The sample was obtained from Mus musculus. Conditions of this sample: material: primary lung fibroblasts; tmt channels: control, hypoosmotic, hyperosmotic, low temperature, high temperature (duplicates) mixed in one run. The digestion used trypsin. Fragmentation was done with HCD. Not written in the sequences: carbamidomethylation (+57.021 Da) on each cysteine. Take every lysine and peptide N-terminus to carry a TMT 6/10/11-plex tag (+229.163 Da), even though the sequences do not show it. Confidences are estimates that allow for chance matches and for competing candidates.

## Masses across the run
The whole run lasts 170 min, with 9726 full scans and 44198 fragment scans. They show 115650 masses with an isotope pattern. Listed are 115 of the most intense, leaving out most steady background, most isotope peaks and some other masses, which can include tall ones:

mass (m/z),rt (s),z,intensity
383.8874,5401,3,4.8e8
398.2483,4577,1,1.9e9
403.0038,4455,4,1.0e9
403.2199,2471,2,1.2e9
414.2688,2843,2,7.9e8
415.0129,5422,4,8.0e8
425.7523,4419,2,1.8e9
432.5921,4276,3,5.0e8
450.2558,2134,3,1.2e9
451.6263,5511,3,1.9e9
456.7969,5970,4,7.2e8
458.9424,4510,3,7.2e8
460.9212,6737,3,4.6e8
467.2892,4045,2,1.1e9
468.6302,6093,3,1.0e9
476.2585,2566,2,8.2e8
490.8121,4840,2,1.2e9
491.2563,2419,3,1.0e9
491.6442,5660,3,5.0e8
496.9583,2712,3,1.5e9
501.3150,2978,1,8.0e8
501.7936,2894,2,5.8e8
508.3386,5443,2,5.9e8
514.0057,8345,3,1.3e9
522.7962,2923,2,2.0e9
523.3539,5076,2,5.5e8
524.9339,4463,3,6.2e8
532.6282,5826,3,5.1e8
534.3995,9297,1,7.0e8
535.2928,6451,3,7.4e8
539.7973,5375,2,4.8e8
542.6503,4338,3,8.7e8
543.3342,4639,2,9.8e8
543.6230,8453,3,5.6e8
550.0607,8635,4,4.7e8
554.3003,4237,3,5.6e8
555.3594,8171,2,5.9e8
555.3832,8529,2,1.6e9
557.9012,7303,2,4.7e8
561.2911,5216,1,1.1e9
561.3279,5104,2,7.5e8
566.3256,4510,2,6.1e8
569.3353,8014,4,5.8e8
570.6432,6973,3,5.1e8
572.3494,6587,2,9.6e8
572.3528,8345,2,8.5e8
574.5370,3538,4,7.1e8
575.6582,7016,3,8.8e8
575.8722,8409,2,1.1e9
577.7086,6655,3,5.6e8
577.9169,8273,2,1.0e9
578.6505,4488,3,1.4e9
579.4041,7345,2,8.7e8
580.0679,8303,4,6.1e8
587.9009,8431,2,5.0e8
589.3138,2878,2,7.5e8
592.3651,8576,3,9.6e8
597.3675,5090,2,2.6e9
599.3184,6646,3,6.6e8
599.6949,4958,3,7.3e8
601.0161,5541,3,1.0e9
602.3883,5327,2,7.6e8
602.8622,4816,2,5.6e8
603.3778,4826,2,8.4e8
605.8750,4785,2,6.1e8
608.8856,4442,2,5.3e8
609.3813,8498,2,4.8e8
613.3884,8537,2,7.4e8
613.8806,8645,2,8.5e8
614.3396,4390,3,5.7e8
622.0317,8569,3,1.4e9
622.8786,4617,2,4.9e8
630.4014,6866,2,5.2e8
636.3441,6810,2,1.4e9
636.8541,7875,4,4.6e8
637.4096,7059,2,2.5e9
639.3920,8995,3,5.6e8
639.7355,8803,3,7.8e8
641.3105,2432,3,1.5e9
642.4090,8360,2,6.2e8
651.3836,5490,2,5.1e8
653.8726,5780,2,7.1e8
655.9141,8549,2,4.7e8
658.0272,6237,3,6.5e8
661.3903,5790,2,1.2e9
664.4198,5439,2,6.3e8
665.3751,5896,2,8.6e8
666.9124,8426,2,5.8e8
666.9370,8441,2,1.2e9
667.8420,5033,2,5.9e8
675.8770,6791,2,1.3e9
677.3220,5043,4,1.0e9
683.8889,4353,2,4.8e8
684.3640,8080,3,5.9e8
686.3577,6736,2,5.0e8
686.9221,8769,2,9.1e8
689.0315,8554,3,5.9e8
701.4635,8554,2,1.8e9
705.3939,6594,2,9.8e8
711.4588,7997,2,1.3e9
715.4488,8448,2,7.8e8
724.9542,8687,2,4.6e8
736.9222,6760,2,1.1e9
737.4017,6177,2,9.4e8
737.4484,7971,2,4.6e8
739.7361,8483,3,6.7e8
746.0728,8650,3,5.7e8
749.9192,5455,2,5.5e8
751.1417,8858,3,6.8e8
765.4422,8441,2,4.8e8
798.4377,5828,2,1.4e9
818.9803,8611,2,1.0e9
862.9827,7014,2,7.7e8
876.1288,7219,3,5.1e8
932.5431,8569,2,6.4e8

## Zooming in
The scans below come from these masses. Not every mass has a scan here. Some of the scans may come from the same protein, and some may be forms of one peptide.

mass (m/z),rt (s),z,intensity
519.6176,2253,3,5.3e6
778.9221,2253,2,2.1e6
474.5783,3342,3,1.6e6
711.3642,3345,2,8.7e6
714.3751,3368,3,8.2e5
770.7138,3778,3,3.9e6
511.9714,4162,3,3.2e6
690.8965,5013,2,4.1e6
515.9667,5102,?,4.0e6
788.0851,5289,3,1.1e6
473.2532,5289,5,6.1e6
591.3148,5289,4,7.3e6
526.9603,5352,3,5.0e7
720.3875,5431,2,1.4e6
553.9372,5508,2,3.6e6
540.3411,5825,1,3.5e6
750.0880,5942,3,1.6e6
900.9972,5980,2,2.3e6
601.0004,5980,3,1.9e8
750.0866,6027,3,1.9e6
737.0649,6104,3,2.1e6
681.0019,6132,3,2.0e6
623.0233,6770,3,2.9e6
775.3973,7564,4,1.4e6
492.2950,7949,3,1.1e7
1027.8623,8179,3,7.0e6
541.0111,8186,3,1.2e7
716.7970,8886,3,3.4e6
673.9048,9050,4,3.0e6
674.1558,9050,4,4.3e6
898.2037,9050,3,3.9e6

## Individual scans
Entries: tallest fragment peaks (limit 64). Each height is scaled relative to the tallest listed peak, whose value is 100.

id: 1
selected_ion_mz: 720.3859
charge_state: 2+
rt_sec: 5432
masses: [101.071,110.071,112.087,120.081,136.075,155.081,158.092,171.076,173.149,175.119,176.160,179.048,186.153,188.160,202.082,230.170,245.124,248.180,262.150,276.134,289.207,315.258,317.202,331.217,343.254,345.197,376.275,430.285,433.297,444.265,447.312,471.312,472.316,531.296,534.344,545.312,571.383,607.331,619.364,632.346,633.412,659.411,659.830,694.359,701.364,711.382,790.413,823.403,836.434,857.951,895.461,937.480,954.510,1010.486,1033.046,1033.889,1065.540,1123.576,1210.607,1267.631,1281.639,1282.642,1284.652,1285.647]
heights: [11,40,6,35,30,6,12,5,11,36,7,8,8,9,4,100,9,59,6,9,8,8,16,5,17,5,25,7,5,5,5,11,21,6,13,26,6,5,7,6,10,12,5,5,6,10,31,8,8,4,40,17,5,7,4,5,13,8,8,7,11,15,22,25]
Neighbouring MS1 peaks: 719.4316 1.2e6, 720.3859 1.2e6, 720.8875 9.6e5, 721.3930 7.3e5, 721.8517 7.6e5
Best candidate: SLDSSAFQISR
Confidence: 99%
From: MORC family CW-type zinc finger protein 4 (Morc4, Q8BMD7)
Explained peaks: 101.071 (immonium Q), 112.087 (immonium R-17), 120.081 (immonium F), 158.092 (y(1)-17), 175.119 (y(1)), 230.170 (intact tag), 245.124 (y(2)-17), 262.150 (y(2)), 289.207 (a(1)), 317.202 (b(1)), 430.285 (b(2)), 545.312 (b(3)), 632.346 (b(4)), 701.364 (b(5)-18), 711.382 (p-18^2), 790.413 (b(6)), 895.461 (y(8)), 937.480 (b(7)), 1010.486 (y(9)), 1065.540 (b(8)), 1123.576 (y(10))

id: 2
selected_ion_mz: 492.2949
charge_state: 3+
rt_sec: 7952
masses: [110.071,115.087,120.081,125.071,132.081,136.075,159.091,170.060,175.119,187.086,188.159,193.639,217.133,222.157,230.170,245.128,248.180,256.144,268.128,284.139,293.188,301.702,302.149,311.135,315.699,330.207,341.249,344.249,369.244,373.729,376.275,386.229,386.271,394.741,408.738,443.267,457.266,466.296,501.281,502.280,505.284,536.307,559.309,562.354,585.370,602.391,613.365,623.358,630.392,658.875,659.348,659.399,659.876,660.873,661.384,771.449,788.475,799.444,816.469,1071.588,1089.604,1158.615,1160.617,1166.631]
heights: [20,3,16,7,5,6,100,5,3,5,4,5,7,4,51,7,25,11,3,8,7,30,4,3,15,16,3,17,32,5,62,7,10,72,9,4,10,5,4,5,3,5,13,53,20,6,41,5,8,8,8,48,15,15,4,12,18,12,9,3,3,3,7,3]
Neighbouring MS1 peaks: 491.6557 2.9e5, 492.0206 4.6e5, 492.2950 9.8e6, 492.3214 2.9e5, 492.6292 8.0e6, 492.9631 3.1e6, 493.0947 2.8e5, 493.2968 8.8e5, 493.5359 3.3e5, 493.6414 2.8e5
Best candidate: RPFWPWK
Confidence: 99%
From: DNA dC->dU-editing enzyme APOBEC-3 (Apobec3, Q99J72)
Explained peaks: 120.081 (immonium F), 159.091 (immonium W), 193.639 (b(1)^2), 217.133 (int. PF-28), 230.170 (intact tag), 245.128 (int. PF), 256.144 (int. WP-28), 284.139 (int. WP), 315.699 (b(3)^2), 330.207 (y(3)^2), 376.275 (y(1)), 386.271 (b(1)), 408.738 (b(4)^2), 457.266 (b(5)^2), 466.296 (b(2)-17), 562.354 (y(2)), 602.391 (a(3)), 613.365 (b(3)-17), 630.392 (b(3)), 788.475 (a(4)), 799.444 (b(4)-17), 816.469 (b(4)), 1089.604 (y(6))

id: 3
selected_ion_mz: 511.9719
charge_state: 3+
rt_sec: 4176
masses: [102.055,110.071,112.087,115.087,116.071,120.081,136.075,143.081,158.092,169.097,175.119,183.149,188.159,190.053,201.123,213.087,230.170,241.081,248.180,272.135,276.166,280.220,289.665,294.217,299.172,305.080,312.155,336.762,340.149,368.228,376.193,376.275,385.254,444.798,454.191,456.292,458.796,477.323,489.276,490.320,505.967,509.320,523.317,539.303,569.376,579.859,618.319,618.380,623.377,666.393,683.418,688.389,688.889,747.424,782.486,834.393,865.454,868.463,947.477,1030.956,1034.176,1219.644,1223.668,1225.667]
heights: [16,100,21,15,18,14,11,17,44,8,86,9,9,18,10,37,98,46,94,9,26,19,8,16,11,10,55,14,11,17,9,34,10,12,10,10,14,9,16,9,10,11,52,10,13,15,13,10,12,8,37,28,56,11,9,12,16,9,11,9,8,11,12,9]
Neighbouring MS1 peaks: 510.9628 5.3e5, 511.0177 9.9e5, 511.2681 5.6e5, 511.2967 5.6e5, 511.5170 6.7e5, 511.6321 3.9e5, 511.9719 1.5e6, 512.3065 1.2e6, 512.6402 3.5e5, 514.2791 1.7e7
Best candidate: KLSEELSGGR
Confidence: 99%
From: Actin-related protein 3 (Actr3, Q99JY9)
Explained peaks: 102.055 (immonium E), 112.087 (immonium R-17), 158.092 (y(1)-17), 175.119 (y(1)), 230.170 (intact tag), 272.135 (y(3)-17), 294.217 (b(1)^2), 376.193 (y(4)), 458.796 (b(4)^2), 489.276 (y(5)), 505.967 (p-18^3), 523.317 (b(5)^2), 579.859 (b(6)^2), 618.319 (y(6)), 623.377 (b(7)^2), 834.393 (y(8)), 947.477 (y(9))

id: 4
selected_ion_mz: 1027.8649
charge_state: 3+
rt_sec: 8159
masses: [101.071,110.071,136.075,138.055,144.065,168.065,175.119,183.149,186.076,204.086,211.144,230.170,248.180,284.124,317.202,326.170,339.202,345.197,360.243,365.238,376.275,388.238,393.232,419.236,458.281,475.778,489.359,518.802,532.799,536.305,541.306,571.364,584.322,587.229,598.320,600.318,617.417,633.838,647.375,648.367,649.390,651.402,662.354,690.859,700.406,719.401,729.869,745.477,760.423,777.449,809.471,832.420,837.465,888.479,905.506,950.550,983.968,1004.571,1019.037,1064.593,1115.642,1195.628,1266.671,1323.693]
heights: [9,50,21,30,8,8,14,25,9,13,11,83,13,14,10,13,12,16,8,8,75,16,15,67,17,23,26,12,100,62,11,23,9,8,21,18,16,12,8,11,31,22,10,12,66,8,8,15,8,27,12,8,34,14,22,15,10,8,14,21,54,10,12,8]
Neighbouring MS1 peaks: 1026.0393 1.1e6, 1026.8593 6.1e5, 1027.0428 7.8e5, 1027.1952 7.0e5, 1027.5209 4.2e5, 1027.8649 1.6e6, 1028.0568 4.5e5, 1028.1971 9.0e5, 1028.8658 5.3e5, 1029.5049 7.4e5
Best candidate: DIIEHLNMAGGPADTSDPLQQICK
Confidence: 99%
From: Nuclear pore glycoprotein p62 (Nup62, Q63850)
Explained peaks: 101.071 (immonium Q), 110.071 (immonium H), 183.149 (int. PL-28), 211.144 (int. PL), 230.170 (intact tag), 284.124 (int. PAD), 317.202 (a(1)), 326.170 (int. DPL), 339.202 (int. PLQ), 345.197 (b(1)), 376.275 (y(1)), 419.236 (b(5)^2), 458.281 (b(2)), 475.778 (b(6)^2), 532.799 (b(7)^2), 536.305 (y(2)), 571.364 (b(3)), 587.229 (int. PADTSD), 598.320 (b(8)^2), 633.838 (b(9)^2), 649.390 (y(3)), 662.354 (b(10)^2), 690.859 (b(11)^2), 700.406 (b(4)), 760.423 (y(4)-17), 777.449 (y(4)), 809.471 (a(5)), 832.420 (b(14)^2), 837.465 (b(5)), 888.479 (y(5)-17), 905.506 (y(5)), 950.550 (b(6)), 983.968 (b(17)^2), 1064.593 (b(7)), 1115.642 (y(7)), 1195.628 (b(8)), 1266.671 (b(9)), 1323.693 (b(10))

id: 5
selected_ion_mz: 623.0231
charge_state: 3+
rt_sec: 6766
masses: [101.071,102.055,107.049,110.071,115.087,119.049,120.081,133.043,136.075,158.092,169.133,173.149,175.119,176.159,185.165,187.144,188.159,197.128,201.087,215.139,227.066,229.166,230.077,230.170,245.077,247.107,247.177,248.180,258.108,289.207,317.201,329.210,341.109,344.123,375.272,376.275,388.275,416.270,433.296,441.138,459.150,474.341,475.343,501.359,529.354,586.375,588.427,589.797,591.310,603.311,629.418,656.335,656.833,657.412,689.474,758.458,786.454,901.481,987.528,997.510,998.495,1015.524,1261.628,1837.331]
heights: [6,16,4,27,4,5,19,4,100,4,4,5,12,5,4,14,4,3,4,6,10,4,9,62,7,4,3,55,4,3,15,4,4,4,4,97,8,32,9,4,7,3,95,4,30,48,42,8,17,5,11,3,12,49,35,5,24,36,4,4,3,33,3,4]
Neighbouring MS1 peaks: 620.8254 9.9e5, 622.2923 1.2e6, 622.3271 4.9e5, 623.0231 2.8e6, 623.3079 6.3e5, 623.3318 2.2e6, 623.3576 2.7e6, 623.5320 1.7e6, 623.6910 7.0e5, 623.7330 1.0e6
Best candidate: SVLGAEDNYTLVK
Confidence: 99%
From: Methionine--tRNA ligase, cytoplasmic (Mars1, Q68FL6)
Explained peaks: 102.055 (immonium E), 136.075 (immonium Y), 187.144 (int. TL-28), 197.128 (int. TL-18), 201.087 (int. AE), 215.139 (int. TL), 227.066 (int. ED-18), 230.077 (int. DN), 230.170 (intact tag), 245.077 (int. ED), 258.108 (int. GAE), 289.207 (a(1)), 317.201 (b(1)), 376.275 (y(1)), 388.275 (a(2)), 416.270 (b(2)), 475.343 (y(2)), 501.359 (a(3)), 529.354 (b(3)), 586.375 (b(4)), 588.427 (y(3)), 629.418 (a(5)), 657.412 (b(5)), 689.474 (y(4)), 758.458 (a(6)), 786.454 (b(6)), 901.481 (b(7)), 987.528 (a(8)), 997.510 (b(8)-18), 998.495 (b(8)-17), 1015.524 (b(8)), 1261.628 (b(10)-18)

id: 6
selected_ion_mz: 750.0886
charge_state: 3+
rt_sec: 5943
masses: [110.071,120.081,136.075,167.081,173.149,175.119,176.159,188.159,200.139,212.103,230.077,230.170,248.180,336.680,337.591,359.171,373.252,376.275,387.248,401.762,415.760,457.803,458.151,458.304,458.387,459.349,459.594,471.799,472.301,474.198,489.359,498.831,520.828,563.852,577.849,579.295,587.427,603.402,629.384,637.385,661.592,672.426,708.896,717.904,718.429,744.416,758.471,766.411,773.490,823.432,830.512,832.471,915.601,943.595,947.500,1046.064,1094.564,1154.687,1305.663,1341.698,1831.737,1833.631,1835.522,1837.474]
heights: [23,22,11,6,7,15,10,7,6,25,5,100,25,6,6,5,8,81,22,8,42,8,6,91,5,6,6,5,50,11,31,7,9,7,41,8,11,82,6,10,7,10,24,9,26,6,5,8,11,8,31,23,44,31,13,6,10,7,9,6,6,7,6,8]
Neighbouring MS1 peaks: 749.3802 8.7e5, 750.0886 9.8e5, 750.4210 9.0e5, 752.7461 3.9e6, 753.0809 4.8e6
Best candidate: KGEGLPNFDNN[+0.9840]NIK
Confidence: 98%
From: DnaJ homolog subfamily B member 11 (Dnajb11, Q99KV1)
Explained peaks: 120.081 (immonium F), 212.103 (int. PN), 230.077 (int. DN), 230.170 (intact tag), 359.171 (int. PNF), 376.275 (y(1)), 387.248 (b(3)^2), 415.760 (b(4)^2), 472.301 (b(5)^2), 474.198 (int. PNFD), 489.359 (y(2)), 520.828 (b(6)^2), 577.849 (b(7)^2), 587.427 (b(1)), 603.402 (y(3)), 708.896 (b(9)^2), 718.429 (y(4)), 744.416 (p-17^3), 773.490 (b(3)), 823.432 (b(11)^2), 830.512 (b(4)), 832.471 (y(5)), 915.601 (a(5)), 943.595 (b(5)), 947.500 (y(6)), 1094.564 (y(7)), 1154.687 (b(7)), 1305.663 (y(9))

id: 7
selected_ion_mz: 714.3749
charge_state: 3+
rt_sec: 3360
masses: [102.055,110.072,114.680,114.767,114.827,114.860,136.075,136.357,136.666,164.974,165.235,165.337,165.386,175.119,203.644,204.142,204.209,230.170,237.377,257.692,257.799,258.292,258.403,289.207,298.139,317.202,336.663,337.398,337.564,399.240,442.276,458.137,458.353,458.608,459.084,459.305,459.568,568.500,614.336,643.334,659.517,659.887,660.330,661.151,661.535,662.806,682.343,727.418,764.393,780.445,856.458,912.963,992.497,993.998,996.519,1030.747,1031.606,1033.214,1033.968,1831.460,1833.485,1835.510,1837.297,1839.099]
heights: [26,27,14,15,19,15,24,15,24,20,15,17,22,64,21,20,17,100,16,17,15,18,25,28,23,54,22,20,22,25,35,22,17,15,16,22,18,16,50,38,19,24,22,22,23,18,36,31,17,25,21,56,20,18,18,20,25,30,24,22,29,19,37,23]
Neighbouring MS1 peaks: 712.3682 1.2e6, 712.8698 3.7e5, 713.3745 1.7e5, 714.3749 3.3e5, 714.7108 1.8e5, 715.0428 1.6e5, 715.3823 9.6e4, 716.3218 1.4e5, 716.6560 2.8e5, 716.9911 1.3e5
Best candidate: SPAELEGGSASEGAARPVAR
Confidence: 90%
From: Macrophage colony-stimulating factor 1 (Csf1, P07141)
Explained peaks: 102.055 (immonium E), 175.119 (y(1)), 230.170 (intact tag), 289.207 (a(1)), 298.139 (int. PAE), 317.202 (b(1)), 399.240 (y(8)^2), 442.276 (y(4)), 614.336 (b(4)), 643.334 (y(14)^2), 727.418 (b(5)), 764.393 (y(16)^2), 780.445 (y(8)-17), 856.458 (b(6)), 912.963 (y(19)^2), 996.519 (y(10)-17)

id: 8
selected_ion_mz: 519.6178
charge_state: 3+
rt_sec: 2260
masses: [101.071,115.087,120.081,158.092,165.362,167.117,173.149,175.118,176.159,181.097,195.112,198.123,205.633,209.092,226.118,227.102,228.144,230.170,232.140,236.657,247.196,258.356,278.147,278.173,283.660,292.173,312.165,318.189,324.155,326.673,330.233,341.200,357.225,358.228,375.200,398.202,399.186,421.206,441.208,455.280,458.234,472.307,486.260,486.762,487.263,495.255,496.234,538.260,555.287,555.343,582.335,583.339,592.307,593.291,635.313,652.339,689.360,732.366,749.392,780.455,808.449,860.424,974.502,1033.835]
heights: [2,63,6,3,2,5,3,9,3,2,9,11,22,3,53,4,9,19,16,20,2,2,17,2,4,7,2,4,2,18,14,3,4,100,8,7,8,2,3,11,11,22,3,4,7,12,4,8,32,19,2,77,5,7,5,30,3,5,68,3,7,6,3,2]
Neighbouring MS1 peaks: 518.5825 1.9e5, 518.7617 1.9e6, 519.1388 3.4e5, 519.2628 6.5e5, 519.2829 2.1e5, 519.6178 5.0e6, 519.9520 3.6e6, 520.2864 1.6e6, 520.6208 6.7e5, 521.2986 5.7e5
Best candidate: QPQPQPPPPEGR
Confidence: 99%
From: Methionine--tRNA ligase, cytoplasmic (Mars1, Q68FL6)
Explained peaks: 101.071 (immonium Q), 158.092 (y(1)-17), 167.117 (int. PP-28), 175.118 (y(1)), 181.097 (y(3)^2), 195.112 (int. PP), 198.123 (int. PQ-28), 209.092 (int. PE-18), 226.118 (int. PQ), 227.102 (int. PE), 230.170 (intact tag), 232.140 (y(2)), 278.147 (y(5)^2), 324.155 (int. PPE), 326.673 (y(6)^2), 330.233 (a(1)), 358.228 (b(1)), 375.200 (y(7)^2), 421.206 (int. PPPE), 441.208 (y(4)-17), 455.280 (b(2)), 458.234 (y(4)), 538.260 (y(5)-17), 555.287 (y(5)), 555.343 (a(3)), 583.339 (b(3)), 635.313 (y(6)-17), 652.339 (y(6)), 732.366 (y(7)-17), 749.392 (y(7)), 780.455 (a(5)), 808.449 (b(5)), 860.424 (y(8)-17), 974.502 (y(9))

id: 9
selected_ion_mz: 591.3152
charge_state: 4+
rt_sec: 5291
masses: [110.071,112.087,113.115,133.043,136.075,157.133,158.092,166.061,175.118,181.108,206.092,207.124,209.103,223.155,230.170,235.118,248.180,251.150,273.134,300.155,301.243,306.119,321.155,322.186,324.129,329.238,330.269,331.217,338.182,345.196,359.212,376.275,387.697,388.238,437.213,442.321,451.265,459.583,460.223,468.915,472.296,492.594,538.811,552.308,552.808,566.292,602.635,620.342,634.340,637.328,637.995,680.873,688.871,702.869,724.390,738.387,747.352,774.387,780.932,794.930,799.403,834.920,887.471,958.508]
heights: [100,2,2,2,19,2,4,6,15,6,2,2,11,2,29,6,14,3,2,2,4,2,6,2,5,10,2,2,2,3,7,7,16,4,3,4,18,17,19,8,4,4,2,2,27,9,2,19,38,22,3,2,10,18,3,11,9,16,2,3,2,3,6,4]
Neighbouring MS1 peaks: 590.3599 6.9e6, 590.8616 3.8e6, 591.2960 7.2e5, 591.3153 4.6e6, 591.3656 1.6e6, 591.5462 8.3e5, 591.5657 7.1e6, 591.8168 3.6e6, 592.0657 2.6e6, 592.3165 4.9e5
Best candidate: EICDKYHAIHADIYR
Confidence: 99%
From: Methionine--tRNA ligase, cytoplasmic (Mars1, Q68FL6)
Explained peaks: 110.071 (immonium H), 112.087 (immonium R-17), 133.043 (immonium C(cam)), 136.075 (immonium Y), 158.092 (y(1)-17), 175.118 (y(1)), 181.108 (int. HA-28), 209.103 (int. HA), 223.155 (int. IH-28), 230.170 (intact tag), 251.150 (int. IH), 300.155 (int. ADI), 321.155 (y(2)-17), 322.186 (int. HAI), 324.129 (int. HAD), 331.217 (a(1)), 338.182 (y(2)), 359.212 (b(1)), 387.697 (y(6)^2), 437.213 (int. IHAD), 451.265 (y(3)), 468.915 (b(7)^3), 472.296 (b(2)), 492.594 (b(8)^3), 552.808 (b(5)^2), 566.292 (y(4)), 634.340 (b(6)^2), 637.328 (y(5)), 637.995 (b(12)^3), 702.869 (b(7)^2), 738.387 (b(8)^2), 747.352 (b(4)), 774.387 (y(6)), 794.930 (b(9)^2), 887.471 (y(7)), 958.508 (y(8))

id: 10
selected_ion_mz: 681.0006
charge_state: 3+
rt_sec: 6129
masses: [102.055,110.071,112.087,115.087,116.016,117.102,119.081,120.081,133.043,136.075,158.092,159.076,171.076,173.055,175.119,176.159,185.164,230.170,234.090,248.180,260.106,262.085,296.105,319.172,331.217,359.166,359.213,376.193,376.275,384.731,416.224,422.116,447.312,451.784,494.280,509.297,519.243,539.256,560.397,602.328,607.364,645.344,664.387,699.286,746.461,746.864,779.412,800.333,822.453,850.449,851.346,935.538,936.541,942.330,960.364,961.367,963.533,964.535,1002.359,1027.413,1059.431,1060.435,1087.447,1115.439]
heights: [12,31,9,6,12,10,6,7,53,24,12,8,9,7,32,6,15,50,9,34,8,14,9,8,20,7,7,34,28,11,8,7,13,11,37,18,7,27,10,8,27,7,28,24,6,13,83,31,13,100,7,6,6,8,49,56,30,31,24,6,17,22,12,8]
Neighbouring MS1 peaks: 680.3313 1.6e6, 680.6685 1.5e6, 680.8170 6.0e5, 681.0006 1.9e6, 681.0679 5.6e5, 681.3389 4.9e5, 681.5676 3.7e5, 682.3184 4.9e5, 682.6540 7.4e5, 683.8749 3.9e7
Best candidate: unknown

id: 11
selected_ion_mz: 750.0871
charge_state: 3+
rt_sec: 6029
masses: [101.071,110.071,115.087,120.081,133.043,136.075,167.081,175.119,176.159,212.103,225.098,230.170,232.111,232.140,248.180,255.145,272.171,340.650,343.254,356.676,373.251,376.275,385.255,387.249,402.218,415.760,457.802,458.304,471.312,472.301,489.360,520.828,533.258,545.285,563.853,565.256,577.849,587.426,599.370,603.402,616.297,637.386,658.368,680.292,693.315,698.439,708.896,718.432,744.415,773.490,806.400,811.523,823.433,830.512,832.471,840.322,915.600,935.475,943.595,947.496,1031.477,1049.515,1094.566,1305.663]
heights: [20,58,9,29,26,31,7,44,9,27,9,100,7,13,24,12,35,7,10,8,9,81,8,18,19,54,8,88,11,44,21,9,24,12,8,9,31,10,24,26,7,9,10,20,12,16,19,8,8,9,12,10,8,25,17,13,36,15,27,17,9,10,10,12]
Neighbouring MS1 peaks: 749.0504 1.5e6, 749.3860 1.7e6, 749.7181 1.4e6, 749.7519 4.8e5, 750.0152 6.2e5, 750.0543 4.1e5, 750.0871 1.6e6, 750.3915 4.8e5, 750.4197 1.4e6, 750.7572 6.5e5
Same precursor as scan 6. Shared peaks include scan 6's y(1), y(2), y(3), y(4), y(5), y(6), y(7) and y(9).
Best candidate: KGEGLPNFDNN[+0.9840]NIK
Confidence: 95%
From: DnaJ homolog subfamily B member 11 (Dnajb11, Q99KV1)
Explained peaks: 120.081 (immonium F), 230.170 (intact tag), 376.275 (y(1)), 387.249 (b(3)^2), 415.760 (b(4)^2), 472.301 (b(5)^2), 489.360 (y(2)), 520.828 (b(6)^2), 577.849 (b(7)^2), 587.426 (b(1)), 603.402 (y(3)), 708.896 (b(9)^2), 718.432 (y(4)), 744.415 (p-17^3), 773.490 (b(3)), 823.433 (b(11)^2), 830.512 (b(4)), 832.471 (y(5)), 915.600 (a(5)), 943.595 (b(5)), 947.496 (y(6)), 1094.566 (y(7)), 1305.663 (y(9))

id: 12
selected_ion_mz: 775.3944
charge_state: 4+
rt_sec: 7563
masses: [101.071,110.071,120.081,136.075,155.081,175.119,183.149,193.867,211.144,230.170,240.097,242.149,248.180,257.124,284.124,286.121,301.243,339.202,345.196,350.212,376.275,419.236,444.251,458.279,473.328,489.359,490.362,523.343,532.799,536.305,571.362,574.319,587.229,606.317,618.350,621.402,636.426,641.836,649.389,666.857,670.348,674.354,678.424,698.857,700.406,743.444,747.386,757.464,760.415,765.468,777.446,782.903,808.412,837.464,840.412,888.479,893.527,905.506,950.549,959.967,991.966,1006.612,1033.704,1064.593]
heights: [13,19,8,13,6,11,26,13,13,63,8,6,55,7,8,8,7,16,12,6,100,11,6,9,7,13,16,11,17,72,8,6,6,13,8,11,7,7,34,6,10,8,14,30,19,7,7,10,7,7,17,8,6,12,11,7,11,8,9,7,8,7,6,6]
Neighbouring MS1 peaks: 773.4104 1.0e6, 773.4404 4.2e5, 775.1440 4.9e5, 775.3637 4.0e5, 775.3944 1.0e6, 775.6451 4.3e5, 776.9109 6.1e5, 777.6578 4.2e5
Best candidate: DIIEHLNM[+15.9949]AGGPADTSDPLQQICK at M+1
Confidence: 98%
From: Nuclear pore glycoprotein p62 (Nup62, Q63850)
Explained peaks: 101.071 (immonium Q), 110.071 (immonium H), 155.081 (int. GP), 183.149 (int. PL-28), 211.144 (int. PL), 230.170 (intact tag), 242.149 (int. LQ), 257.124 (int. QQ), 284.124 (int. PAD), 339.202 (int. PLQ), 345.196 (b(1)), 376.275 (y(1)), 419.236 (b(5)^2), 458.279 (b(2)), 532.799 (b(7)^2), 536.305 (y(2)), 571.362 (b(3)), 587.229 (int. PADTSD), 606.317 (b(8)^2), 641.836 (b(9)^2), 649.389 (y(3)), 670.348 (b(10)^2), 698.857 (b(11)^2), 700.406 (b(4)), 747.386 (b(12)^2), 760.415 (y(4)-17), 777.446 (y(4)), 782.903 (b(13)^2), 837.464 (b(5)), 840.412 (b(14)^2), 888.479 (y(5)-17), 905.506 (y(5)), 950.549 (b(6)), 991.966 (b(17)^2), 1064.593 (b(7))

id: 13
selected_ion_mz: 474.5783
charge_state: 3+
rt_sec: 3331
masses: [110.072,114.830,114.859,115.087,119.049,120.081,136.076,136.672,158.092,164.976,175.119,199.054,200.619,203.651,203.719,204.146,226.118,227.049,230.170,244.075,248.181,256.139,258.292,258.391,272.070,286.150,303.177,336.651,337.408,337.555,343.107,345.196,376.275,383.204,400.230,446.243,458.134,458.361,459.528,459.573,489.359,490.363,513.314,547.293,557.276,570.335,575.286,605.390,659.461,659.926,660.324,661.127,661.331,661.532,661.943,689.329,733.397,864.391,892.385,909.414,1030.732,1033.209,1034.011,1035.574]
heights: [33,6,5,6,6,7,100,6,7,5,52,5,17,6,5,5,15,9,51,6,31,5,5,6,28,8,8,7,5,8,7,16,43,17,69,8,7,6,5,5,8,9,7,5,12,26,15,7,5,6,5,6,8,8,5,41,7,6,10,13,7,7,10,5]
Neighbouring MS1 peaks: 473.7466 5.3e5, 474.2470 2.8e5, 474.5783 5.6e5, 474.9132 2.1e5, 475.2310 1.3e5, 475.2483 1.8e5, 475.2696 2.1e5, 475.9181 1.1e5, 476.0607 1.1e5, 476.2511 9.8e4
Best candidate: DETNYGIPQR
Confidence: 98%
From: Small ribosomal subunit protein RACK1 (Rack1, P68040)
Explained peaks: 136.076 (immonium Y), 158.092 (y(1)-17), 175.119 (y(1)), 200.619 (y(3)^2), 226.118 (int. PQ), 230.170 (intact tag), 286.150 (y(2)-17), 303.177 (y(2)), 345.196 (b(1)), 383.204 (y(3)-17), 400.230 (y(3)), 446.243 (a(2)), 513.314 (y(4)), 547.293 (a(3)), 557.276 (b(3)-18), 570.335 (y(5)), 575.286 (b(3)), 661.331 (a(4)), 689.329 (b(4)), 733.397 (y(6)), 892.385 (b(6)-17), 909.414 (b(6))

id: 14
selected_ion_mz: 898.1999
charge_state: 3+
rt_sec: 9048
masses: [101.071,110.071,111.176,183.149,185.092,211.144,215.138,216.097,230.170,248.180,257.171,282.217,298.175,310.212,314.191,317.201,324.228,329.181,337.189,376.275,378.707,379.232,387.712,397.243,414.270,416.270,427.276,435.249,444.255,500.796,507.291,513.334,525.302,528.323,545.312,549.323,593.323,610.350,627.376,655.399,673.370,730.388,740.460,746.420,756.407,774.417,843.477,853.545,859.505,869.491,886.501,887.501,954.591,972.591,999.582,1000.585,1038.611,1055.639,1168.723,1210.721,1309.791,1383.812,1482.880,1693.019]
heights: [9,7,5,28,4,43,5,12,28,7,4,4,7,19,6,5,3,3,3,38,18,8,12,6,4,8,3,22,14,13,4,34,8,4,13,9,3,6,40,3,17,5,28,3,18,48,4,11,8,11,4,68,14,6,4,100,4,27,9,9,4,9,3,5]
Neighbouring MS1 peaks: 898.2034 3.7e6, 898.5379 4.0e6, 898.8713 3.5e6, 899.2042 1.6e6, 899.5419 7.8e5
Best candidate: SVEQTLLPLVSQITTLINHK
Confidence: 99%
From: Alpha-catulin (Ctnnal1, O88327)
Explained peaks: 101.071 (immonium Q), 110.071 (immonium H), 183.149 (int. LP-28), 211.144 (int. LP), 215.138 (int. TL), 216.097 (int. SQ), 230.170 (intact tag), 257.171 (y(2)^2), 310.212 (int. PLV), 314.191 (y(3)^2), 317.201 (b(1)), 324.228 (int. LLP), 329.181 (int. SQI), 376.275 (y(1)), 397.243 (int. PLVS), 416.270 (b(2)), 427.276 (y(5)^2), 513.334 (y(2)), 525.302 (int. PLVSQ), 528.323 (y(7)^2), 545.312 (b(3)), 610.350 (y(3)-17), 627.376 (y(3)), 673.370 (b(4)), 740.460 (y(4)), 746.420 (a(5)), 756.407 (b(5)-18), 774.417 (b(5)), 853.545 (y(5)), 859.505 (a(6)), 869.491 (b(6)-18), 887.501 (b(6)), 954.591 (y(6)), 972.591 (a(7)), 1000.585 (b(7)), 1038.611 (y(7)-17), 1055.639 (y(7)), 1168.723 (y(8)), 1210.721 (b(9)), 1309.791 (b(10)), 1383.812 (y(10)), 1482.880 (y(11)), 1693.019 (y(13))

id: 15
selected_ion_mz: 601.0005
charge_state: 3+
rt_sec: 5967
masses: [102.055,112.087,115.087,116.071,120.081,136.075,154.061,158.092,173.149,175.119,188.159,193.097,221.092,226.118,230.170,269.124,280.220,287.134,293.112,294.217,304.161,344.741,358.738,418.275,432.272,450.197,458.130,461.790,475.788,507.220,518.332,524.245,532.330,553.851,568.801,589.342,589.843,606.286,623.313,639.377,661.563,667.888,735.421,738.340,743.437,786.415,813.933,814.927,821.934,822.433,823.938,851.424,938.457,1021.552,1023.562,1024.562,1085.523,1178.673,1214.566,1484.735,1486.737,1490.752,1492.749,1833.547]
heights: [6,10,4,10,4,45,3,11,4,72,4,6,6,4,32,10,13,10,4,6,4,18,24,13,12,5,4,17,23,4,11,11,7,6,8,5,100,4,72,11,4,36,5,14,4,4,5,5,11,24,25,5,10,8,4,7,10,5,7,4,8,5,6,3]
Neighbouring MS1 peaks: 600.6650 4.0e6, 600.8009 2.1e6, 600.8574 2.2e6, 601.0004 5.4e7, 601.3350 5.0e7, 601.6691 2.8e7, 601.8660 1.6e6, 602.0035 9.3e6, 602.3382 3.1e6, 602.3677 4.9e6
Best candidate: KEFSIDVGYER
Confidence: 99%
From: Actin-related protein 3 (Actr3, Q99JY9)
Explained peaks: 102.055 (immonium E), 112.087 (immonium R-17), 120.081 (immonium F), 136.075 (immonium Y), 158.092 (y(1)-17), 175.119 (y(1)), 193.097 (int. GY-28), 221.092 (int. GY), 230.170 (intact tag), 287.134 (y(2)-17), 293.112 (int. YE), 294.217 (b(1)^2), 304.161 (y(2)), 358.738 (b(2)^2), 432.272 (b(3)^2), 450.197 (y(3)-17), 475.788 (b(4)^2), 507.220 (y(4)-17), 524.245 (y(4)), 532.330 (b(5)^2), 589.843 (b(6)^2), 606.286 (y(5)-17), 623.313 (y(5)), 639.377 (b(7)^2), 667.888 (b(8)^2), 738.340 (y(6)), 813.933 (b(10)^2), 851.424 (y(7)), 938.457 (y(8)), 1085.523 (y(9)), 1178.673 (b(6)), 1214.566 (y(10))

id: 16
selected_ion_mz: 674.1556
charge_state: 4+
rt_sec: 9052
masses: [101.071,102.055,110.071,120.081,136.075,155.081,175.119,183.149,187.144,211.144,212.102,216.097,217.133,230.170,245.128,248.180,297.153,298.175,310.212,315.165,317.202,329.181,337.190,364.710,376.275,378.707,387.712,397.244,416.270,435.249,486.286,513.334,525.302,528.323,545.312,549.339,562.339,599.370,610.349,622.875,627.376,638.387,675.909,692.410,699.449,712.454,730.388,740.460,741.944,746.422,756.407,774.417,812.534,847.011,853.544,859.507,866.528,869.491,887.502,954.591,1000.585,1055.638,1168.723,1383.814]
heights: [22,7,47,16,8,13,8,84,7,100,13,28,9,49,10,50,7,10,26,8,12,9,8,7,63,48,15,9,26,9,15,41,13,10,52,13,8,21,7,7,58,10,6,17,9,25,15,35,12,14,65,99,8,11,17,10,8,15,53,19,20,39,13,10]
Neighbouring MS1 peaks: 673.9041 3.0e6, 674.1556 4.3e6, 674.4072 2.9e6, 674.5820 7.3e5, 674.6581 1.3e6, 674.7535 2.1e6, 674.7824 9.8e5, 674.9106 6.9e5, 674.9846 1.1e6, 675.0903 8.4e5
Best candidate: SVEQTLLPLVSQITTLINHK at M+1
Confidence: 99%
From: Alpha-catulin (Ctnnal1, O88327)
Explained peaks: 101.071 (immonium Q), 102.055 (immonium E), 110.071 (immonium H), 183.149 (int. LP-28), 211.144 (int. LP), 216.097 (int. SQ), 230.170 (intact tag), 297.153 (int. VSQ-18), 310.212 (int. PLV), 315.165 (int. VSQ), 317.202 (b(1)), 329.181 (int. SQI), 376.275 (y(1)), 397.244 (int. PLVS), 416.270 (b(2)), 513.334 (y(2)), 525.302 (int. PLVSQ), 528.323 (y(7)^2), 545.312 (b(3)), 610.349 (y(3)-17), 627.376 (y(3)), 638.387 (int. PLVSQI), 692.410 (y(10)^2), 740.460 (y(4)), 741.944 (y(11)^2), 746.422 (a(5)), 756.407 (b(5)-18), 774.417 (b(5)), 847.011 (y(13)^2), 853.544 (y(5)), 859.507 (a(6)), 869.491 (b(6)-18), 887.502 (b(6)), 954.591 (y(6)), 1000.585 (b(7)), 1055.638 (y(7)), 1168.723 (y(8)), 1383.814 (y(10))

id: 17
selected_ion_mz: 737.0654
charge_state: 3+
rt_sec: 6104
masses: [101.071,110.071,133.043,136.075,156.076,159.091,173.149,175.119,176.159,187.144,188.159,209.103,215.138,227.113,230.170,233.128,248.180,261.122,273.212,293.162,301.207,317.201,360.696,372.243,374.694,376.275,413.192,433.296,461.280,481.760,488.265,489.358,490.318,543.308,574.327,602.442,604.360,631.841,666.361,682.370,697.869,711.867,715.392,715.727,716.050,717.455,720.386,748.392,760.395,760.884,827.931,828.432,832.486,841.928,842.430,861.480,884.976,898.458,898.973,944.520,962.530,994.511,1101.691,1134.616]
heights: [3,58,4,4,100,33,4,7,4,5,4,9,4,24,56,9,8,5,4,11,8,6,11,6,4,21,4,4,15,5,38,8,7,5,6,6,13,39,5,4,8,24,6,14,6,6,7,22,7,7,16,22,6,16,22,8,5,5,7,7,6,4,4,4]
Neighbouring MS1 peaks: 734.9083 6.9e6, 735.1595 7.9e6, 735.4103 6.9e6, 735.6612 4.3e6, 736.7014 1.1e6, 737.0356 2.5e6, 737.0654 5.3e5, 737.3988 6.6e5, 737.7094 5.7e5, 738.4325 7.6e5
Best candidate: SGNPYITLSSQDINNK
Confidence: 99%
From: Alpha-actinin-3 (Actn3, O88990)
Explained peaks: 101.071 (immonium Q), 136.075 (immonium Y), 317.201 (b(1)), 376.275 (y(1)), 488.265 (b(3)), 490.318 (y(2)), 604.360 (y(3)), 666.361 (y(10)-17^2), 717.455 (y(4)), 748.392 (b(5)), 832.486 (y(5)), 861.480 (b(6)), 944.520 (b(7)-18), 962.530 (b(7)), 1134.616 (y(8))

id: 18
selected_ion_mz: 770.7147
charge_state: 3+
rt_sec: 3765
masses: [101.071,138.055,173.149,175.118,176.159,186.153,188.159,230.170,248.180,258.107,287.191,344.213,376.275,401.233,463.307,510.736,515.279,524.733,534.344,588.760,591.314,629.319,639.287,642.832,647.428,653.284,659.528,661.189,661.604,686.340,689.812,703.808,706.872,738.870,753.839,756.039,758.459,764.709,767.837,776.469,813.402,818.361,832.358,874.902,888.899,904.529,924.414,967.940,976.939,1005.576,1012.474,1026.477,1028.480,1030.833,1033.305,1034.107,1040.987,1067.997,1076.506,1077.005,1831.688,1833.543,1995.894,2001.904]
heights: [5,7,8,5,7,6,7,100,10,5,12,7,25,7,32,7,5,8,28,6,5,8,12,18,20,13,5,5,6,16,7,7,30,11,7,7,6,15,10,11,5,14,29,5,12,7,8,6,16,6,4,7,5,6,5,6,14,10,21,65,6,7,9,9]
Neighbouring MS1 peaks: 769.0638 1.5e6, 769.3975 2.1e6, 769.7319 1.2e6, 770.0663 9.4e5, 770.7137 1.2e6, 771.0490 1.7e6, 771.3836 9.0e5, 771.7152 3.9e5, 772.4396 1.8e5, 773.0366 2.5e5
Best candidate: GGGGGGGGPGGEQETQELASK with a sodium ion in place of a proton (+21.982 Da); the site is not settled
Confidence: 90%
From: Transcriptional regulator protein Pur-beta (Purb, O35295)
Explained peaks: 101.071 (immonium Q), 230.170 (intact tag), 287.191 (b(1)), 344.213 (b(2)), 376.275 (y(1)), 401.233 (b(3)), 463.307 (y(2)), 515.279 (b(5)), 534.344 (y(3)), 629.319 (b(7)), 642.832 (y(9)^2), 647.428 (y(4)), 686.340 (b(8)), 758.459 (y(5)-18), 764.709 (p-18^3), 776.469 (y(5)), 904.529 (y(6)), 1005.576 (y(7)), 1012.474 (y(20)^2), 1026.477 (b(12))

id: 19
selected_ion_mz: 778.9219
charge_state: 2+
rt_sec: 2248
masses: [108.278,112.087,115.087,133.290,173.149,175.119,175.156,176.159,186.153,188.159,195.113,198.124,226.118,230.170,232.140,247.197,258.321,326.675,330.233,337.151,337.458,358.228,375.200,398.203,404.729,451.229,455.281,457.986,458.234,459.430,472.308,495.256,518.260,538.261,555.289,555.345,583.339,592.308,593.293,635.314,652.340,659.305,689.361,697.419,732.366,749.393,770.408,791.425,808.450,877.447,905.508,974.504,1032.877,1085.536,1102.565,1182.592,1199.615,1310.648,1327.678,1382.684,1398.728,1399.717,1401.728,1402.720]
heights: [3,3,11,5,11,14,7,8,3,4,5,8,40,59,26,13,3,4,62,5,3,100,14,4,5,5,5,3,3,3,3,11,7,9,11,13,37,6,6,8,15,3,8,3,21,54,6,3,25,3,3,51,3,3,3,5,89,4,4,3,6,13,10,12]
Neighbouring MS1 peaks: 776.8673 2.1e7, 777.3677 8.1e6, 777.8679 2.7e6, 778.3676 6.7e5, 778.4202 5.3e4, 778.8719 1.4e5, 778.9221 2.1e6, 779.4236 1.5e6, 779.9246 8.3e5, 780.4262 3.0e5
The same neutral mass as scan 8, at another charge and at about the same time. Shared peaks include scan 8's y(2), y(4), y(5), y(6), y(6)^2, y(7), y(7)^2 and y(9).
Best candidate: QPQPQPPPPEGR
Confidence: 99%
From: Methionine--tRNA ligase, cytoplasmic (Mars1, Q68FL6)
Explained peaks: 112.087 (immonium R-17), 175.119 (y(1)), 195.113 (int. PP), 198.124 (int. PQ-28), 226.118 (int. PQ), 230.170 (intact tag), 232.140 (y(2)), 326.675 (y(6)^2), 330.233 (a(1)), 358.228 (b(1)), 375.200 (y(7)^2), 451.229 (int. PQPQ), 455.281 (b(2)), 458.234 (y(4)), 518.260 (int. PPPPE), 538.261 (y(5)-17), 555.289 (y(5)), 555.345 (a(3)), 583.339 (b(3)), 635.314 (y(6)-17), 652.340 (y(6)), 732.366 (y(7)-17), 749.393 (y(7)), 770.408 (p-17^2), 791.425 (b(5)-17), 808.450 (b(5)), 877.447 (y(8)), 905.508 (b(6)), 974.504 (y(9)), 1085.536 (y(10)-17), 1102.565 (y(10)), 1182.592 (y(11)-17), 1199.615 (y(11))

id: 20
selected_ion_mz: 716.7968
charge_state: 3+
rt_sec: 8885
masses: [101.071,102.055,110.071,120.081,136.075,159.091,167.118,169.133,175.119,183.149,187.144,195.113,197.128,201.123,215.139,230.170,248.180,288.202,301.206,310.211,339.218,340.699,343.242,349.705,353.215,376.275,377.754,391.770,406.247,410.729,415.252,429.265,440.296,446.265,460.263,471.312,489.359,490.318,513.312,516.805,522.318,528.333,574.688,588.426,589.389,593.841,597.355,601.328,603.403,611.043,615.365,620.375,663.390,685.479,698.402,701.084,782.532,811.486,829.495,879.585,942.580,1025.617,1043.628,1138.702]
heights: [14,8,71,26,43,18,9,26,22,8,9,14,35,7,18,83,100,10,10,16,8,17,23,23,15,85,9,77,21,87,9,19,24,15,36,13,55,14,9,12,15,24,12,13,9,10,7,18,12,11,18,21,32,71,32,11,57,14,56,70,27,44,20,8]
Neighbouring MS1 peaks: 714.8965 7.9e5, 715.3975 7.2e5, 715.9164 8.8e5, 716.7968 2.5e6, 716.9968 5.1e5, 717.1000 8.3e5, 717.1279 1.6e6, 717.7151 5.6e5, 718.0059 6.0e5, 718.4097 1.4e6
Best candidate: AQVSTLLTLLPPPVLK
Confidence: 99%
From: Trafficking protein particle complex subunit 14 (Trappc14, Q3UTZ3)
Explained peaks: 101.071 (immonium Q), 167.118 (int. PP-28), 169.133 (int. PV-28), 187.144 (int. TL-28), 195.113 (int. PP), 197.128 (int. PV), 215.139 (int. TL), 230.170 (intact tag), 301.206 (b(1)), 310.211 (int. PVL), 343.242 (y(4)^2), 376.275 (y(1)), 391.770 (y(5)^2), 415.252 (int. STLL), 429.265 (b(2)), 440.296 (y(6)^2), 489.359 (y(2)), 528.333 (b(3)), 588.426 (y(3)), 597.355 (b(4)-18), 615.365 (b(4)), 685.479 (y(4)), 698.402 (b(5)-18), 782.532 (y(5)), 811.486 (b(6)-18), 829.495 (b(6)), 879.585 (y(6)), 942.580 (b(7)), 1025.617 (b(8)-18), 1043.628 (b(8)), 1138.702 (b(9)-18)

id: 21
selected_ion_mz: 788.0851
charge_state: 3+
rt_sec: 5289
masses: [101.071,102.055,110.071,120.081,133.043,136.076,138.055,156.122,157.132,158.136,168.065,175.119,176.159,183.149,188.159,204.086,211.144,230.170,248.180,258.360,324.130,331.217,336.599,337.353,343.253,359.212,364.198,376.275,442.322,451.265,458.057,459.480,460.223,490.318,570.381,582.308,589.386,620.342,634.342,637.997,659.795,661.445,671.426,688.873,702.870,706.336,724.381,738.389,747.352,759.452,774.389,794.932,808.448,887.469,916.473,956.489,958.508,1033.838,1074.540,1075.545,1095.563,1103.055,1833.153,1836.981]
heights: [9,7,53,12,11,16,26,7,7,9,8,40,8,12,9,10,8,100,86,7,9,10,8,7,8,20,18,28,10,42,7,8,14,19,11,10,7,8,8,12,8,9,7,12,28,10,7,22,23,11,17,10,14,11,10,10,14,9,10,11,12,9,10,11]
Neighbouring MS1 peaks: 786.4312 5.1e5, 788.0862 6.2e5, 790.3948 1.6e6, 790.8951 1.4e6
The same neutral mass as scan 9, in a different charge state and at about the same time. Recurring here: scan 9's b(7)^2, b(8)^2, b(9)^2, y(1), y(3), y(6), y(7) and y(8).
Best candidate: EICDKYHAIHADIYR
Confidence: 99%
From: Methionine--tRNA ligase, cytoplasmic (Mars1, Q68FL6)
Explained peaks: 102.055 (immonium E), 110.071 (immonium H), 133.043 (immonium C(cam)), 136.076 (immonium Y), 175.119 (y(1)), 230.170 (intact tag), 324.130 (int. HAD), 331.217 (a(1)), 359.212 (b(1)), 451.265 (y(3)), 634.342 (b(6)^2), 702.870 (b(7)^2), 738.389 (b(8)^2), 747.352 (b(4)), 774.389 (y(6)), 794.932 (b(9)^2), 808.448 (y(11)^2), 887.469 (y(7)), 956.489 (b(12)^2), 958.508 (y(8)), 1095.563 (y(9))

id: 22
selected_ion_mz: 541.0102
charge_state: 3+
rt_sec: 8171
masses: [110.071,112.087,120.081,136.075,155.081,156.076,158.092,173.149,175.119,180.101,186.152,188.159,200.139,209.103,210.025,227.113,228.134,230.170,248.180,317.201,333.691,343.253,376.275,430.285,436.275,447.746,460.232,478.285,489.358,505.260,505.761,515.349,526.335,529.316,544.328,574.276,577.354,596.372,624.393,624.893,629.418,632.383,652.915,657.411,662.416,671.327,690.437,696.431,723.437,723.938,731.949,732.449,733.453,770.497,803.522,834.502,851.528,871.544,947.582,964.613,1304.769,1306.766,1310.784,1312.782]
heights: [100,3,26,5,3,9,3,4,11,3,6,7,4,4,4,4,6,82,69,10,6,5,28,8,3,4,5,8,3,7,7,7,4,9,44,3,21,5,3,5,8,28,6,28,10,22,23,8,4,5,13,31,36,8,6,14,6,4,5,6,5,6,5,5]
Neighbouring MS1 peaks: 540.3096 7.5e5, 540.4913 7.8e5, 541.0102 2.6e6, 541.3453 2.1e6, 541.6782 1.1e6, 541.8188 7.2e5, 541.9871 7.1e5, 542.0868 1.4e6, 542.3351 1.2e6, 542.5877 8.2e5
Best candidate: SLNILTAFRK
Confidence: 99%
From: Endoplasmic reticulum resident protein 29 (Erp29, P57759)
Explained peaks: 112.087 (immonium R-17), 120.081 (immonium F), 230.170 (intact tag), 317.201 (b(1)), 376.275 (y(1)), 430.285 (b(2)), 515.349 (y(2)-17), 544.328 (b(3)), 596.372 (y(8)^2), 629.418 (a(4)), 652.915 (y(9)^2), 657.411 (b(4)), 662.416 (y(3)-17), 733.453 (y(4)-17), 770.497 (b(5)), 834.502 (y(5)-17), 851.528 (y(5)), 871.544 (b(6)), 947.582 (y(6)-17), 964.613 (y(6))

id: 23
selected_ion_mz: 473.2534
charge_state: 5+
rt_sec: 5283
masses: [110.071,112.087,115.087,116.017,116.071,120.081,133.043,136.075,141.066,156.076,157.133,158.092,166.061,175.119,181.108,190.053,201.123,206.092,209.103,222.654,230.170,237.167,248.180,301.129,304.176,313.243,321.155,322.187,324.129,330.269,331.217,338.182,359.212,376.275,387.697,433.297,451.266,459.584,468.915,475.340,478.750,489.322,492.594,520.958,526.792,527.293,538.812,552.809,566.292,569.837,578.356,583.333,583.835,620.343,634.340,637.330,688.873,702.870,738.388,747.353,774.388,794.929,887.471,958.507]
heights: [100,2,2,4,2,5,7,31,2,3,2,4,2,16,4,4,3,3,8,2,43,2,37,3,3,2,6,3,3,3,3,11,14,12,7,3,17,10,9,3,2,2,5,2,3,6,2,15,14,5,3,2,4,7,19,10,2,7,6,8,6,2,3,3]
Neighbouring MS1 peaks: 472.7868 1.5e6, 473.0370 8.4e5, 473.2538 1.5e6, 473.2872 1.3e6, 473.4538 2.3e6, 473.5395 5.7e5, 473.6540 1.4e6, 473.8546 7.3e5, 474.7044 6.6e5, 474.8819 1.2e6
The same neutral mass as scan 9, in a different charge state and at about the same time. Recurring here: that scan's y(2), y(3), y(4), y(5), y(6), y(6)^2, y(7) and y(8).
Best candidate: EICDKYHAIHADIYR
Confidence: 99%
From: Methionine--tRNA ligase, cytoplasmic (Mars1, Q68FL6)
Explained peaks: 110.071 (immonium H), 112.087 (immonium R-17), 133.043 (immonium C(cam)), 136.075 (immonium Y), 158.092 (y(1)-17), 175.119 (y(1)), 181.108 (int. HA-28), 209.103 (int. HA), 230.170 (intact tag), 301.129 (int. YH), 321.155 (y(2)-17), 322.187 (int. HAI), 324.129 (int. HAD), 331.217 (a(1)), 338.182 (y(2)), 359.212 (b(1)), 387.697 (y(6)^2), 451.266 (y(3)), 468.915 (b(7)^3), 492.594 (b(8)^3), 552.809 (b(5)^2), 566.292 (y(4)), 634.340 (b(6)^2), 637.330 (y(5)), 702.870 (b(7)^2), 738.388 (b(8)^2), 747.353 (b(4)), 774.388 (y(6)), 794.929 (b(9)^2), 887.471 (y(7)), 958.507 (y(8))

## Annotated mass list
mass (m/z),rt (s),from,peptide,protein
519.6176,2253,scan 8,QPQPQPPPPEGR,Mars1
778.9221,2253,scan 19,QPQPQPPPPEGR,Mars1
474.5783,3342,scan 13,DETNYGIPQR,Rack1
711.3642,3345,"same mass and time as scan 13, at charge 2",DETNYGIPQR,Rack1
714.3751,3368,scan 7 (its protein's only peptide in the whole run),SPAELEGGSASEGAARPVAR,Csf1 (rests on one peptide)
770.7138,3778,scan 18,GGGGGGGGPGGEQETQELASK with a sodium ion in place of a proton (+21.982 Da); the site is not settled,Purb
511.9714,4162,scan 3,KLSEELSGGR,Actr3
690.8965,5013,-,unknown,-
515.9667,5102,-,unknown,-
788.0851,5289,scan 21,EICDKYHAIHADIYR,Mars1
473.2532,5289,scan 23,EICDKYHAIHADIYR,Mars1
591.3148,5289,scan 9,EICDKYHAIHADIYR,Mars1
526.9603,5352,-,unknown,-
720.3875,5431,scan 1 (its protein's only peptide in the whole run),SLDSSAFQISR,Morc4 (rests on one peptide)
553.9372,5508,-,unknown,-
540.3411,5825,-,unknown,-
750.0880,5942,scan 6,KGEGLPNFDNN[+0.9840]NIK,Dnajb11
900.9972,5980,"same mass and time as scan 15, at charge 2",KEFSIDVGYER,Actr3
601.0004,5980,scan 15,KEFSIDVGYER,Actr3
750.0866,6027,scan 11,KGEGLPNFDNN[+0.9840]NIK,Dnajb11
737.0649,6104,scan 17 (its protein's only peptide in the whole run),SGNPYITLSSQDINNK,Actn3 (rests on one peptide)
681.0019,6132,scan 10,unknown,-
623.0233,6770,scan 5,SVLGAEDNYTLVK,Mars1
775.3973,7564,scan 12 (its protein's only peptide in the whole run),DIIEHLNM[+15.9949]AGGPADTSDPLQQICK at M+1,Nup62 (rests on one peptide)
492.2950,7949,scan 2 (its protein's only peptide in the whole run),RPFWPWK,Apobec3 (rests on one peptide)
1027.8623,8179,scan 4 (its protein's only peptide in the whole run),DIIEHLNMAGGPADTSDPLQQICK,Nup62 (rests on one peptide)
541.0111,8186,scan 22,SLNILTAFRK,Erp29
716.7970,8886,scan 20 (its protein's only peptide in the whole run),AQVSTLLTLLPPPVLK,Trappc14 (rests on one peptide)
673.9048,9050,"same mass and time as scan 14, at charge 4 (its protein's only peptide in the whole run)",SVEQTLLPLVSQITTLINHK,Ctnnal1 (rests on one peptide)
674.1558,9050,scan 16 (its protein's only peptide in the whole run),SVEQTLLPLVSQITTLINHK at M+1,Ctnnal1 (rests on one peptide)
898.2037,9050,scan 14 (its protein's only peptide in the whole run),SVEQTLLPLVSQITTLINHK,Ctnnal1 (rests on one peptide)

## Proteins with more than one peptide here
- Scans 3 and 15: 2 peptides of Actin-related protein 3 (Actr3, Q99JY9). These scans cover residues 265-275 and 348-357 of its 418 residues.
- Scans 5, 8, 9, 19, 21 and 23: 3 peptides of Methionine--tRNA ligase, cytoplasmic (Mars1, Q68FL6). These scans cover residues 205-216, 333-347 and 569-581 of its 902 residues.